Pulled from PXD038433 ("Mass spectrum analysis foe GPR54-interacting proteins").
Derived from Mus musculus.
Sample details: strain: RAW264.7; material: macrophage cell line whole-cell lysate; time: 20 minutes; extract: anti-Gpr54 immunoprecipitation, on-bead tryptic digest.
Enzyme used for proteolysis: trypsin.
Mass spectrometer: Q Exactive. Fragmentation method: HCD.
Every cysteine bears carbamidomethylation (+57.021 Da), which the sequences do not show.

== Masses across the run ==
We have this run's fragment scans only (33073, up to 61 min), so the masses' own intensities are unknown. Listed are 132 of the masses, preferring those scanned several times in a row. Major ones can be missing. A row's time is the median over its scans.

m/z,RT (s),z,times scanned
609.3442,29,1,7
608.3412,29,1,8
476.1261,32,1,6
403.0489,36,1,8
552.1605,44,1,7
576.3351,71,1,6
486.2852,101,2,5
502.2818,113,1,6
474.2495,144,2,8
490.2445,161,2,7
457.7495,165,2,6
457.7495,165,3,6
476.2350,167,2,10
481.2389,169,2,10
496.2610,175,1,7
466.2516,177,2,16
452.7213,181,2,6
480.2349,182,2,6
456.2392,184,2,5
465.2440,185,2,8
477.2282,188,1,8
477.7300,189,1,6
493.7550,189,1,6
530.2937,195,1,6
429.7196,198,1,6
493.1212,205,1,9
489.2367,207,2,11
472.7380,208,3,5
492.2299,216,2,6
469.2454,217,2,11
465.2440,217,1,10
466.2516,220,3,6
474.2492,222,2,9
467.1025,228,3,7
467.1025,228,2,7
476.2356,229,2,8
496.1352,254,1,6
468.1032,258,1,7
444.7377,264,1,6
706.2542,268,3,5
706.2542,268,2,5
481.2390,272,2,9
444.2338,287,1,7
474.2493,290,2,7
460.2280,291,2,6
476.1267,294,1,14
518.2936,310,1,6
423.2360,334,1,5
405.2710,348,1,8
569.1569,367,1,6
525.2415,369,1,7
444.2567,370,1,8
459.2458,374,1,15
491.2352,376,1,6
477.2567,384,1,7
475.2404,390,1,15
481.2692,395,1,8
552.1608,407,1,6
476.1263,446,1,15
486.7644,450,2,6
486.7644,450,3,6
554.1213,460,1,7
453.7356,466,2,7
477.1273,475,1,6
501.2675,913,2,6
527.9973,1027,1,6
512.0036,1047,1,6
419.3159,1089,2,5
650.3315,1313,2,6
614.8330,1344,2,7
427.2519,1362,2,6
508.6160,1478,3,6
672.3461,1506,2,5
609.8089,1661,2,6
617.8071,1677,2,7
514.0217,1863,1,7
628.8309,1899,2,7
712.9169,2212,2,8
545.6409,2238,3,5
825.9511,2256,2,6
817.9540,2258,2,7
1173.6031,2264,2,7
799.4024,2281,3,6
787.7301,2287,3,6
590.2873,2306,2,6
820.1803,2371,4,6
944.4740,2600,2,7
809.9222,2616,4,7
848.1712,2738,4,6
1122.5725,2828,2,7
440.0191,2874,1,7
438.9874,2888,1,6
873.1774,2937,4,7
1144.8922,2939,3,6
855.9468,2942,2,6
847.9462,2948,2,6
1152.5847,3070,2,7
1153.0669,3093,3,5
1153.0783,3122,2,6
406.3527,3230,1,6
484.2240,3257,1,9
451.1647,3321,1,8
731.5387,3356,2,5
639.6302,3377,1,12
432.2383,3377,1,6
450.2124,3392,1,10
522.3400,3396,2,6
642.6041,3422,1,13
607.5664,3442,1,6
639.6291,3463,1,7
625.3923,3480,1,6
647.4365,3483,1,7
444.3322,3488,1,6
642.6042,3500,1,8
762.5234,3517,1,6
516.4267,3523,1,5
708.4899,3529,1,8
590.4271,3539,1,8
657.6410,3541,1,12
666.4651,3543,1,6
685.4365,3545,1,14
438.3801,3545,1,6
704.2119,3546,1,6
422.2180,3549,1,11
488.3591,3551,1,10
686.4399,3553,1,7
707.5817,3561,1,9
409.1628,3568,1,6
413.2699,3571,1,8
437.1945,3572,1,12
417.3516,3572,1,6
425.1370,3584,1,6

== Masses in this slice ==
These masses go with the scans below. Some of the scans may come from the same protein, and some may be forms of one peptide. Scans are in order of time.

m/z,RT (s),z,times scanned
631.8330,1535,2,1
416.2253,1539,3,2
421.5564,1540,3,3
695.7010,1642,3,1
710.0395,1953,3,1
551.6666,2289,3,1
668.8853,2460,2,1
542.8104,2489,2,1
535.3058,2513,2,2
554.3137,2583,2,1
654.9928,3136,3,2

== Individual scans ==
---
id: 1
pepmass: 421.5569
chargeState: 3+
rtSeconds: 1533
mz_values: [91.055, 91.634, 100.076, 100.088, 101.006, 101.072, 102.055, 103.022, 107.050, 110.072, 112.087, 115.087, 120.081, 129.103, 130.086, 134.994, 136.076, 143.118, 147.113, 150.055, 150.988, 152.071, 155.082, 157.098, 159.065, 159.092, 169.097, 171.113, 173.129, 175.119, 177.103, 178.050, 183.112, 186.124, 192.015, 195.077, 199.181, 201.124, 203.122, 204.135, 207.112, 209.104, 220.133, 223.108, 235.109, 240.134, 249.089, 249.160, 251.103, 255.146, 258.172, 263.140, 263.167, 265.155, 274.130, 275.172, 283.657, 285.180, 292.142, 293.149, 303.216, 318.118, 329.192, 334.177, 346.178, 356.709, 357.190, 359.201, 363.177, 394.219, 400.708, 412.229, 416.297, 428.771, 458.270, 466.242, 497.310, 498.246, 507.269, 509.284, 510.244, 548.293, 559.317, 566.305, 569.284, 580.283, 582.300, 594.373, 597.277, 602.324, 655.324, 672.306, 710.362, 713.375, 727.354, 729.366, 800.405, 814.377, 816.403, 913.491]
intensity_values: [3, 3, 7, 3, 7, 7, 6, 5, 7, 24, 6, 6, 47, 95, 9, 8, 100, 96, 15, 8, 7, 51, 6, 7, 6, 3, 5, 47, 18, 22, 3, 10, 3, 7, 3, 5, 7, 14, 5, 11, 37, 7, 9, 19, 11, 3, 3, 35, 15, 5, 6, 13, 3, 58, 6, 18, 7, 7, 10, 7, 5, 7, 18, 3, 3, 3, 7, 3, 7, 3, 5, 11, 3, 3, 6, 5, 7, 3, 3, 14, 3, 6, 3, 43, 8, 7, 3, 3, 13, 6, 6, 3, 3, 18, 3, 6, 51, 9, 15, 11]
Peptide matches: no confident match

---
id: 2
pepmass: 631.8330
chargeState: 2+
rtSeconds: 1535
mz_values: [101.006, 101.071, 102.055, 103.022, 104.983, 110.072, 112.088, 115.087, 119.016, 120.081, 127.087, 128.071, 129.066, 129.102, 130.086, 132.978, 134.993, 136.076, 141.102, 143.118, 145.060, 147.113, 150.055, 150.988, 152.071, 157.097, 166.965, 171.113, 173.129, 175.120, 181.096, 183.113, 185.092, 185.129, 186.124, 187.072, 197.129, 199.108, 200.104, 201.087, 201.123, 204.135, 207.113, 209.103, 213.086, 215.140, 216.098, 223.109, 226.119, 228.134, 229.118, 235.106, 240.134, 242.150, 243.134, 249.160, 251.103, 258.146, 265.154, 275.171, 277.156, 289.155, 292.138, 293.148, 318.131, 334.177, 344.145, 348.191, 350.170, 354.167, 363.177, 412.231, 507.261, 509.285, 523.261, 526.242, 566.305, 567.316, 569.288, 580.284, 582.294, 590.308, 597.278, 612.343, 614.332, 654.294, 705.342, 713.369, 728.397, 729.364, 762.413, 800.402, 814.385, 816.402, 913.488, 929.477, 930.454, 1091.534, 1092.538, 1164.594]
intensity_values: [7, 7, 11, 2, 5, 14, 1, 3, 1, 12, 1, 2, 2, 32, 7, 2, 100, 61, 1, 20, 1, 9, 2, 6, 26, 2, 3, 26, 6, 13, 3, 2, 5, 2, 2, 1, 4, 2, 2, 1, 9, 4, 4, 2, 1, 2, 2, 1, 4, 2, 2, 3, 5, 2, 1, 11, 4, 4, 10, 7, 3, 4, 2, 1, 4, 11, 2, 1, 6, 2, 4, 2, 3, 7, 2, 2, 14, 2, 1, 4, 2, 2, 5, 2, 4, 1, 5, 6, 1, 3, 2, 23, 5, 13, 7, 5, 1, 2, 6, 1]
Peptide matches: none found

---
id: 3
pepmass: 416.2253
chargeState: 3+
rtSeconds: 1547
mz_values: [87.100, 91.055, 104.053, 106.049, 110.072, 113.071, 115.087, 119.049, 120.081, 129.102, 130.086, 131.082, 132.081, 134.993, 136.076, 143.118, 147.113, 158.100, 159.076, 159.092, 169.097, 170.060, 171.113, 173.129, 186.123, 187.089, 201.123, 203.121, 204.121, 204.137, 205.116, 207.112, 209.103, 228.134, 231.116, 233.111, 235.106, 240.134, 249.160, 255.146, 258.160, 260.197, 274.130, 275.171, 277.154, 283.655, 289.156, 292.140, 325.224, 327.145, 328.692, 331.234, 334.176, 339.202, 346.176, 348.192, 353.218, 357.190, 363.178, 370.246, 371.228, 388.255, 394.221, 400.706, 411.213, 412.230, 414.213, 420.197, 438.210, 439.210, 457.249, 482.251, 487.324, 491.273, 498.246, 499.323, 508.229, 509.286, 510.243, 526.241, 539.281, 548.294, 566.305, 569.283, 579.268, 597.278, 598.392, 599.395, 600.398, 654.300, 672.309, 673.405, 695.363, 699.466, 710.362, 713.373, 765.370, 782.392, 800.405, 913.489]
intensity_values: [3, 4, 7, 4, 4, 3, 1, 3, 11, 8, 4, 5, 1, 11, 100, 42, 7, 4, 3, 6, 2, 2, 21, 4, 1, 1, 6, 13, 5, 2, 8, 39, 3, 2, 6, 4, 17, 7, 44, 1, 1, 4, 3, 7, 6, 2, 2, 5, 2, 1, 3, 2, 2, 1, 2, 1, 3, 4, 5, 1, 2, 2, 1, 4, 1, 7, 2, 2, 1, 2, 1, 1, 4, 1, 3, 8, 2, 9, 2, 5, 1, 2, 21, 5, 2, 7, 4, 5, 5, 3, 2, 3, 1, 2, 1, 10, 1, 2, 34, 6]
Peptide matches:
* VAYISFGPHAGK (0.99)
Protein: Large ribosomal subunit protein eL14 (Rpl14, Q9CR57)
Identified fragments:
y1 +K: 147.113
y2 +G: 204.137
y3 +A: 275.171
y4 +H: 412.230
y5 +P: 509.286
y5 2+: 255.146
y6 +G: 566.305
y6 2+: 283.655
y7 +F: 713.373
y7 2+: 357.190
y8 +S: 800.405
y8 2+: 400.706
y9 +I: 913.489
y9 2+: 457.249
b2 +VA: 171.113
b3 +Y: 334.176
y1-H2O: 129.102
y1-NH3: 130.086
y2-H2O: 186.123
y4-H2O: 394.221
y8-H2O: 782.392
a2: 143.118
internal IS-CO: 173.129
internal IS: 201.123
internal AY-CO: 207.112
internal HA: 209.103
internal AY: 235.106
internal YI-CO: 249.160
internal YI: 277.154
internal GPH: 292.140
internal AYI: 348.192
internal GPHA: 363.178
internal FGPH: 439.210
H immonium: 110.072
F immonium: 120.081
Y immonium: 136.076

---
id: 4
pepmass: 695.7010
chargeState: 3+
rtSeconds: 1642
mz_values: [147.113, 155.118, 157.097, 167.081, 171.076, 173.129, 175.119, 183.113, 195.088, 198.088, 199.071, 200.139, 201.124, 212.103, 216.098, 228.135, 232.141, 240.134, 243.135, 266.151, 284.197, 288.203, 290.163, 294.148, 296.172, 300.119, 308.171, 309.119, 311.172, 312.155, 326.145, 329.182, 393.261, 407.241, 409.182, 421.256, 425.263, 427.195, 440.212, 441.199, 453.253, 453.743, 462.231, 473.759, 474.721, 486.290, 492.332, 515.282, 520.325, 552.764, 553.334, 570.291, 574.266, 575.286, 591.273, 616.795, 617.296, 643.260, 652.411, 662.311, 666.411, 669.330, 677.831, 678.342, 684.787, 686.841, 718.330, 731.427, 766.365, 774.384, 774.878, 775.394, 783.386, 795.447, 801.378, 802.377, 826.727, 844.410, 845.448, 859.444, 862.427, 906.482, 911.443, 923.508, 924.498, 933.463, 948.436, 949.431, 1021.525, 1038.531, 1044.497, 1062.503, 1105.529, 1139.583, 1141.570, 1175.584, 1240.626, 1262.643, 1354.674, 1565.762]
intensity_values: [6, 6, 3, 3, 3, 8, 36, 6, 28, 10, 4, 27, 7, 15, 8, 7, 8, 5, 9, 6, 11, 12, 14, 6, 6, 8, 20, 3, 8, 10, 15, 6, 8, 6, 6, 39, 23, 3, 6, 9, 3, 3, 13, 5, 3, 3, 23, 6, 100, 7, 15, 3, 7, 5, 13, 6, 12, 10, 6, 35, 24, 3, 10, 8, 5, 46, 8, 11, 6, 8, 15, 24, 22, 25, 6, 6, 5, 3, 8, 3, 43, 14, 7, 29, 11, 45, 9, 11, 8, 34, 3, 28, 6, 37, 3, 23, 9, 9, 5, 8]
Peptide matches:
* HGLLVPNNTTDQELQHIR (0.99)
Protein: Eukaryotic translation initiation factor 6 (Eif6, O55135)
Identified fragments:
y1 +R: 175.119
y2 +I: 288.203
y3 +H: 425.263
y5 +LQ: 666.411
y6 +E: 795.447
y7 +Q: 923.508
y8 +D: 1038.531
y9 +T: 1139.583
y9 2+: 570.291
y10 +T: 1240.626
y11 +N: 1354.674
y11 2+: 677.831
y13 +PN: 1565.762
y13 2+: 783.386
b2 +HG: 195.088
b3 +L: 308.171
b4 +L: 421.256
b5 +V: 520.325
b7 +PN: 731.427
b9 2+ +NT: 473.759
y7-NH3: 906.482
y7-H2O 2+: 453.253
y7-NH3 2+: 453.743
y11-NH3 2+: 669.330
y13-H2O 2+: 774.384
y13-NH3 2+: 774.878
b3-H2O: 290.163
b10-H2O 2+: 515.282
a4: 393.261
a5: 492.332
internal NT-H2O: 198.088
internal PN: 212.103
internal NT: 216.098
internal EL: 243.135
internal GLL: 284.197
internal VPN: 311.172
internal PNN: 326.145
internal PNNT: 427.195

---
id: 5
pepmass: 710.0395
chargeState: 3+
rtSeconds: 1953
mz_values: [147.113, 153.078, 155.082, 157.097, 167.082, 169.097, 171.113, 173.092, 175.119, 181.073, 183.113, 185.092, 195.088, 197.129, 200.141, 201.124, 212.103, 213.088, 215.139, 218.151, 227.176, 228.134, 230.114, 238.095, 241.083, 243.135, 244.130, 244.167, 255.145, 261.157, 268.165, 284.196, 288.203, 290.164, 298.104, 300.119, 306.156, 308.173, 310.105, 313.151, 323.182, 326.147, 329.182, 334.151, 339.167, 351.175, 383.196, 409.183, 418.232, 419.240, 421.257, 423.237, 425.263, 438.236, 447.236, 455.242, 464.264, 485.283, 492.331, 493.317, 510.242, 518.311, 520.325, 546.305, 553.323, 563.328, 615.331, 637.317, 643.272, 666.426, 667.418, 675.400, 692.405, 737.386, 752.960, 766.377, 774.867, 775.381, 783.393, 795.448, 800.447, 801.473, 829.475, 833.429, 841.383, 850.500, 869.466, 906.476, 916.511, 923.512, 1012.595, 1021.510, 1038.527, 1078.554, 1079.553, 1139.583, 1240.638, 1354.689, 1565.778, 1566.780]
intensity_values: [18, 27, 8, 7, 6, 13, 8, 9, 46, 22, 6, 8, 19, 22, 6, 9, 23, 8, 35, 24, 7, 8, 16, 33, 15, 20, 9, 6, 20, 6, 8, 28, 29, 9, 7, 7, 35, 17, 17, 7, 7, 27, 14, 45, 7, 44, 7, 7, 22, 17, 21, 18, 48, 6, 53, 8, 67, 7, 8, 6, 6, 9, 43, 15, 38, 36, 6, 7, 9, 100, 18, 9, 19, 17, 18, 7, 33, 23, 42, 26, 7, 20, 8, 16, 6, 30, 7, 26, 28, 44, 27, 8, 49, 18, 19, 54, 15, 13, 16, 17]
Compared with scan 4, the neutral mass is about 43.02 Da heavier. Recurring here: scan 4's y6, y7, y8, y9, y10, y11, y13 and y13 2+. Moved by the same mass: scan 4's b4 to 464.264, b5 to 563.328.
Peptide matches:
* (carb)-HGLLVPNNTTDQELQHIR (0.90)
Protein: Eukaryotic translation initiation factor 6 (Eif6, O55135)
Identified fragments:
y1 +R: 175.119
y2 +I: 288.203
y3 +H: 425.263
y4 +Q: 553.323
y6 +EL: 795.448
y7 +Q: 923.512
y8 +D: 1038.527
y9 +T: 1139.583
y10 +T: 1240.638
y11 +N: 1354.689
y13 +PN: 1565.778
y13 2+: 783.393
b1 +(carb)-H: 181.073
b2 +G: 238.095
b3 +L: 351.175
b4 +L: 464.264
b5 +V: 563.328
y7-NH3: 906.476
y8-NH3: 1021.510
y13-NH3 2+: 774.867
a1: 153.078
a3: 323.182
internal GLL: 284.196
internal PNN: 326.147
internal PNNTTD: 643.272
y13 13C: 1566.780

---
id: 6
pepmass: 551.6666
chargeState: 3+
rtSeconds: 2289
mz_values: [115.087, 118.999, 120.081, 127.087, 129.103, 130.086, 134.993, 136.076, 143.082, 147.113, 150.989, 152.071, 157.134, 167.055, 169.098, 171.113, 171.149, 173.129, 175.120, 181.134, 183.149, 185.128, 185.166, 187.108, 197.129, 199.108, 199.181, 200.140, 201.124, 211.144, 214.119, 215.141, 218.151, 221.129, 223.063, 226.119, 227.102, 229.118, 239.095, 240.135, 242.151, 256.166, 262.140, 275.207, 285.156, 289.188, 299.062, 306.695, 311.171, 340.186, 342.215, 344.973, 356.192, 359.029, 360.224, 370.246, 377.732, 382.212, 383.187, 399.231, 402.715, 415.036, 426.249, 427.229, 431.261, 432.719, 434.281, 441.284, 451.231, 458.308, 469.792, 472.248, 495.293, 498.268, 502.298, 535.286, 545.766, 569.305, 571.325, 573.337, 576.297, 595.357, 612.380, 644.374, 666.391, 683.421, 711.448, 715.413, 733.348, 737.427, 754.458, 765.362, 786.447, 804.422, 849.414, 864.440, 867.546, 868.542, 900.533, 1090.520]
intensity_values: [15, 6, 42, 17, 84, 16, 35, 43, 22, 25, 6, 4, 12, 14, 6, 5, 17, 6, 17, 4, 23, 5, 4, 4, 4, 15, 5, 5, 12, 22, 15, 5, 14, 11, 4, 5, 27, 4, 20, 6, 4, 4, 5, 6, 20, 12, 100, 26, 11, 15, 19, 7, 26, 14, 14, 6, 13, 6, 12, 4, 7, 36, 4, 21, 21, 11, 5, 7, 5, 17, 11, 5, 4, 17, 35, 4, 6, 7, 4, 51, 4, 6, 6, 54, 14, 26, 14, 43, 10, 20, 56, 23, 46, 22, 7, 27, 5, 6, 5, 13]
Peptide matches:
* KAAVAK(carb)AAIAAAAAAAAAK (0.90)
Protein: Large ribosomal subunit protein eL14 (Rpl14, Q9CR57)
Identified fragments:
y1 +K: 147.113
y2 +A: 218.151
y3 +A: 289.188
y4 +A: 360.224
y5 +A: 431.261
y6 +A: 502.298
y7 +A: 573.337
y8 +A: 644.374
y9 +A: 715.413
y10 +A: 786.447
b2 +KA: 200.140
b4 +AV: 370.246
b5 +A: 441.284
b6 +K(carb): 612.380
b6 2+: 306.695
b7 +A: 683.421
b7 2+: 342.215
b8 +A: 754.458
b8 2+: 377.732
b9 +I: 867.546
b10 2+ +A: 469.792
y1-H2O: 129.103
y1-NH3: 130.086
y2-NH3: 201.124
b3-H2O 2+: 127.087
b6-NH3: 595.357
b7-NH3: 666.391
b8-NH3: 737.427
internal AAA: 214.119
internal AAV: 242.151
internal AAI: 256.166
internal AAAA: 285.156

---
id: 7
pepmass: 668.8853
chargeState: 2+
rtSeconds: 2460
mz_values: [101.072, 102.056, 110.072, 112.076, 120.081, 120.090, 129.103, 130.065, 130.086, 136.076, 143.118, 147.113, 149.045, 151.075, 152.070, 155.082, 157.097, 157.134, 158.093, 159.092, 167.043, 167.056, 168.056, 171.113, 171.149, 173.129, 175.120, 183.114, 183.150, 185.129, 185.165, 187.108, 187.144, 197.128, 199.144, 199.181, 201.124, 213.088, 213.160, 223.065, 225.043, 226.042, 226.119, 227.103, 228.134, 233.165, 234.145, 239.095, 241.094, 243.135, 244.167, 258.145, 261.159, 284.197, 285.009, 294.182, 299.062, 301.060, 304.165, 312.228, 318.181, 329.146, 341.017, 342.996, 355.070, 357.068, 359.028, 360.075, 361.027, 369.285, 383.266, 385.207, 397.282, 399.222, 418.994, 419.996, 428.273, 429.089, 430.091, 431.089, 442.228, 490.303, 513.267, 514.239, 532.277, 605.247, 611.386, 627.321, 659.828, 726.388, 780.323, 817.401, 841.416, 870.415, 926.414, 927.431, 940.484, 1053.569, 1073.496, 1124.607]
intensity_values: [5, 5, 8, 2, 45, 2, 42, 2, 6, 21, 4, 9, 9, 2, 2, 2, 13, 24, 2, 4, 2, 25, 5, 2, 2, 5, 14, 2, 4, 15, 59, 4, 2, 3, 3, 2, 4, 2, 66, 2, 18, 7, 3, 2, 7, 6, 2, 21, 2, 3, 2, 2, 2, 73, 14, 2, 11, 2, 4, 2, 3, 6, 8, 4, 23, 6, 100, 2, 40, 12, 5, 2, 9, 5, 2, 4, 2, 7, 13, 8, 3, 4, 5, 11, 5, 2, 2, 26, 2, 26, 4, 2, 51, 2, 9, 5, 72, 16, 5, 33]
Peptide matches:
* LVAIVDVID(-h2o)QNR (0.85)
Protein: Large ribosomal subunit protein eL14 (Rpl14, Q9CR57)
Identified fragments:
y1 +R: 175.120
y4 +D(-h2o)QN: 514.239
y5 +I: 627.321
y6 +V: 726.388
y7 +D: 841.416
y8 +V: 940.484
y9 +I: 1053.569
y10 +A: 1124.607
b2 +LV: 213.160
b3 +A: 284.197
b4 +I: 397.282
y1-NH3: 158.093
a2: 185.165
a4: 369.285
internal VAIV: 383.266
internal AIVD: 399.222
Q immonium: 101.072

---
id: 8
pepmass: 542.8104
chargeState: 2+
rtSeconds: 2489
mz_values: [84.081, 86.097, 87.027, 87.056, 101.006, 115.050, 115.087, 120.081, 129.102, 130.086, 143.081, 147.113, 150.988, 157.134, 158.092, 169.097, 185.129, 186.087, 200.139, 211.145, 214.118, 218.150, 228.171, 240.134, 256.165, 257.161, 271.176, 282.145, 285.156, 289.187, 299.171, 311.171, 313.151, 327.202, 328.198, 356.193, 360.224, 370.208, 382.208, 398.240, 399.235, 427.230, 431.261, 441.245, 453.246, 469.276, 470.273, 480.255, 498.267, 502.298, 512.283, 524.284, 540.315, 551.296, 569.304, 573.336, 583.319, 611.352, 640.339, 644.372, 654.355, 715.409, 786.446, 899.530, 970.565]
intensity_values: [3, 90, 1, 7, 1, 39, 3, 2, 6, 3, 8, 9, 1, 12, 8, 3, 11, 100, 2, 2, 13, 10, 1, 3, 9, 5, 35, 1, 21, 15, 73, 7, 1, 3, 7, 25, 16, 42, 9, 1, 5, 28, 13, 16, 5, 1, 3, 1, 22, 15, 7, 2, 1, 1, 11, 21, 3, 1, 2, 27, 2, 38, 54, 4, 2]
Against scan 6, this peptide measures about 568.37 Da lighter. Recurring here: scan 6's y3, y4, y5, y6, y7, y8, y9 and y10. Moved by the same mass: that scan's b7 to 115.050 (b1 here), b8 to 186.087 (b2 here), b9 to 299.171 (b3 here).
Peptide matches:
* (carb)-AAIAAAAAAAAAK (0.90)
Protein: Large ribosomal subunit protein eL14 (Rpl14, Q9CR57)
Identified fragments:
y1 +K: 147.113
y2 +A: 218.150
y3 +A: 289.187
y4 +A: 360.224
y5 +A: 431.261
y6 +A: 502.298
y7 +A: 573.336
y8 +A: 644.372
y9 +A: 715.409
y10 +A: 786.446
y11 +I: 899.530
y12 +A: 970.565
b1 +(carb)-A: 115.050
b2 +A: 186.087
b3 +I: 299.171
b4 +A: 370.208
b5 +A: 441.245
b6 +A: 512.283
b7 +A: 583.319
b8 +A: 654.355
y1-H2O: 129.102
y1-NH3: 130.086
y2-H2O: 200.139
a1: 87.056
a2: 158.092
a3: 271.176
internal AA-CO: 115.087
internal AA: 143.081
internal AI-CO: 157.134
internal AI: 185.129
internal AAA: 214.118
internal AIA: 256.165
internal AAAA: 285.156
internal AIAA: 327.202
K-NH3 immonium: 84.081
L/I immonium: 86.097

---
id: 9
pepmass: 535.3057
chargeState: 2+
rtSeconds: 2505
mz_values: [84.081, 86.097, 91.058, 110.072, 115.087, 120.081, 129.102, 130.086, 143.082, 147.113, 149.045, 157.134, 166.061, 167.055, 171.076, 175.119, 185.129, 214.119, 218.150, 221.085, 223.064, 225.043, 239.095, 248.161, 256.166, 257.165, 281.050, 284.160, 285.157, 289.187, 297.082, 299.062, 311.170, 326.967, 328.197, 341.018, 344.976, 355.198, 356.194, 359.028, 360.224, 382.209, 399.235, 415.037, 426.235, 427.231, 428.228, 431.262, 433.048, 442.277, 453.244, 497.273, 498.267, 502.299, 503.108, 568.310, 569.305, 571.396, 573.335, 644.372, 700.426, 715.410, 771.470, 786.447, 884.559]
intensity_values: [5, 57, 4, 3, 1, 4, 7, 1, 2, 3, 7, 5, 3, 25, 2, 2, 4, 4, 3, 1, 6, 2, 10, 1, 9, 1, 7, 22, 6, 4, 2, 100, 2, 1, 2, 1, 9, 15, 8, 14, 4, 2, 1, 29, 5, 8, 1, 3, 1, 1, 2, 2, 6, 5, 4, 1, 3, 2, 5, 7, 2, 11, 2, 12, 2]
Against scan 8, the neutral mass is about 15.01 Da lighter. Recurring here: scan 8's y3, y4, y5, y6, y7, y8, y9 and y10. Shifted by that mass: scan 8's b2 to 171.076, b3 to 284.160, b4 to 355.198, b5 to 426.235, b6 to 497.273.
Peptide matches:
* (fo)-AAIAAAAAAAAAK (0.85)
Protein: Large ribosomal subunit protein eL14 (Rpl14, Q9CR57)
Identified fragments:
y1 +K: 147.113
y2 +A: 218.150
y3 +A: 289.187
y4 +A: 360.224
y5 +A: 431.262
y6 +A: 502.299
y7 +A: 573.335
y8 +A: 644.372
y9 +A: 715.410
y10 +A: 786.447
b2 +(fo)-AA: 171.076
b3 +I: 284.160
b4 +A: 355.198
b5 +A: 426.235
b6 +A: 497.273
b7 +A: 568.310
y1-H2O: 129.102
y1-NH3: 130.086
a2: 143.082
a3: 256.166
internal AAA: 214.119
internal AAAA: 285.157
K-NH3 immonium: 84.081
L/I immonium: 86.097

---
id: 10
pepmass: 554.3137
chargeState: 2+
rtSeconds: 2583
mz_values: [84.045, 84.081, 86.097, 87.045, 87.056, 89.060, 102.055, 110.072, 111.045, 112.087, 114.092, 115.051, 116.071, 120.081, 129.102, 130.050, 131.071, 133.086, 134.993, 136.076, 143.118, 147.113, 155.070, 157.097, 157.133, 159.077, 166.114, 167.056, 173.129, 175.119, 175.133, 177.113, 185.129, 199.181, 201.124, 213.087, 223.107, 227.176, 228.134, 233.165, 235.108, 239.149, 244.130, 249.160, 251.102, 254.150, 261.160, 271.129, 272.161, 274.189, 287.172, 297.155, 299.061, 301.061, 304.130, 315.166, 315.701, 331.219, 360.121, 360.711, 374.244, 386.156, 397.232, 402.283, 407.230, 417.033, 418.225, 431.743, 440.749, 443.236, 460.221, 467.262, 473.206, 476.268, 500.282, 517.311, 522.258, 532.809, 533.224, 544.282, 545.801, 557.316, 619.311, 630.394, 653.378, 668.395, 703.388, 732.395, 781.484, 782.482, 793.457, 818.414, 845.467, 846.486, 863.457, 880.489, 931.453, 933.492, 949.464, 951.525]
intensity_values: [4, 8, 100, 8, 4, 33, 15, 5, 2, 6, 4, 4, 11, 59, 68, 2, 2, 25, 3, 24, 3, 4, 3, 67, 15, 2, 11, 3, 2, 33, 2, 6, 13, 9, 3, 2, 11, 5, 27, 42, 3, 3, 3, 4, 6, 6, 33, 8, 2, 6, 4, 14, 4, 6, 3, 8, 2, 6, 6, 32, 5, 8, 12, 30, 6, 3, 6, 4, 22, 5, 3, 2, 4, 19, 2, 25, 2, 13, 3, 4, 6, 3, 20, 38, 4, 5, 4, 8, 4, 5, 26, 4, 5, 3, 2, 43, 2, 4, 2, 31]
Peptide matches:
* (carb)-LASYLDKVR (0.85)
Protein: Keratin, type I cytoskeletal 14 (KRT14, P02533, Homo sapiens) (or a close relative), a common contaminant
Identified fragments:
y1 +R: 175.119
y2 +V: 274.189
y3 +K: 402.283
y4 +D: 517.311
y5 +L: 630.394
y5 2+: 315.701
y6 +Y: 793.457
y6 2+: 397.232
y7 +S: 880.489
y7 2+: 440.749
y8 +A: 951.525
y8 2+: 476.268
b1 +(carb)-L: 157.097
b2 +A: 228.134
b3 +S: 315.166
y4-NH3: 500.282
y7-NH3: 863.457
y7-H2O 2+: 431.743
b3-H2O: 297.155
b4-H2O: 460.221
a1: 129.102
a3: 287.172
precursor-NH3 2+: 545.801
internal AS: 159.077
internal SY-CO: 223.107
internal DK: 244.130
internal SY: 251.102
K-NH3 immonium: 84.081
L/I immonium: 86.097
R-NH3 immonium: 112.087
Y immonium: 136.076

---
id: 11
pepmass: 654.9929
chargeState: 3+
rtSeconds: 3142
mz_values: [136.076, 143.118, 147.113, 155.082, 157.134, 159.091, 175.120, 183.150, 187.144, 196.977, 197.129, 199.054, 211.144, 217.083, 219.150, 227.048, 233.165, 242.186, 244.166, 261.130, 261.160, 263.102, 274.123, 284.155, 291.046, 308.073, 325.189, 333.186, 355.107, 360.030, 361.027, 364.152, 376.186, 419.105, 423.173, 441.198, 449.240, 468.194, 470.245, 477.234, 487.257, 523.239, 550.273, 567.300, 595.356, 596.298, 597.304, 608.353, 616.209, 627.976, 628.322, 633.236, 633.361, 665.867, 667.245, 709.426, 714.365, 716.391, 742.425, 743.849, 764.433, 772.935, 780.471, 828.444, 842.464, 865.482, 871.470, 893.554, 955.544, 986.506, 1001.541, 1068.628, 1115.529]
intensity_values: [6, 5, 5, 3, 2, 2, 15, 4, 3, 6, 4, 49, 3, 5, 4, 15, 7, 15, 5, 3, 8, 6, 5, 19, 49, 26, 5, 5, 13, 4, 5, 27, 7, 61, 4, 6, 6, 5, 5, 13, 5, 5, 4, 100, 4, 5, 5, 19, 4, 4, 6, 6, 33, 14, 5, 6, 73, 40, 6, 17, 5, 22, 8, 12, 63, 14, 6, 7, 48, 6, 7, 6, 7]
Peptide matches:
* CM(ox)Q(-nh3)LTDFILKFPHSAR (0.90)
Protein: Large ribosomal subunit protein eL14 (Rpl14, Q9CR57)
Identified fragments:
y1 +R: 175.120
y3 +SA: 333.186
y4 +H: 470.245
y5 +P: 567.300
y5 2+: 284.155
y6 +F: 714.365
y7 +K: 842.464
y8 +L: 955.544
y9 +I: 1068.628
y10 2+ +F: 608.353
y11 2+ +D: 665.867
y12 2+ +T: 716.391
y13 2+ +L: 772.935
y14 2+ +Q(-nh3): 828.444
b2 +CM(ox): 308.073
b3 +Q(-nh3): 419.105
b5 +LT: 633.236
y5-NH3: 550.273
y13-NH3 2+: 764.433
b3-CH4SO: 355.107
b4-CH4SO: 468.194
b5-NH3: 616.209
internal TD: 217.083
internal FI-CO: 233.165
internal LK: 242.186
internal FI: 261.160
internal DF: 263.102
internal TDF: 364.152
internal DFI: 376.186
internal Q(-nh3)LTD: 441.198
internal LTDF: 477.234

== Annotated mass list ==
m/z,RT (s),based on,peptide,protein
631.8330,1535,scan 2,no label,-
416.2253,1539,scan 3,VAYISFGPHAGK,Rpl14
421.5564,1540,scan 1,no label,-
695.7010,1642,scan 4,HGLLVPNNTTDQELQHIR,Eif6
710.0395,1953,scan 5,(carb)-HGLLVPNNTTDQELQHIR,Eif6
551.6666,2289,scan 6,KAAVAK(carb)AAIAAAAAAAAAK,Rpl14
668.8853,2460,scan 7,LVAIVDVID(-h2o)QNR,Rpl14
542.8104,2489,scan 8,(carb)-AAIAAAAAAAAAK,Rpl14
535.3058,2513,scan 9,(fo)-AAIAAAAAAAAAK,Rpl14
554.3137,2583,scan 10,(carb)-LASYLDKVR,"KRT14 of Homo sapiens (or a close relative), a contaminant"
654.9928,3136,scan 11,CM(ox)Q(-nh3)LTDFILKFPHSAR,Rpl14

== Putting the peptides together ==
- Scans 3, 6, 7, 8, 9 and 11: 5 peptides of Large ribosomal subunit protein eL14 (Rpl14, Q9CR57). These scans cover residues 12-35, 54-69 and 142-160 of its 217 residues.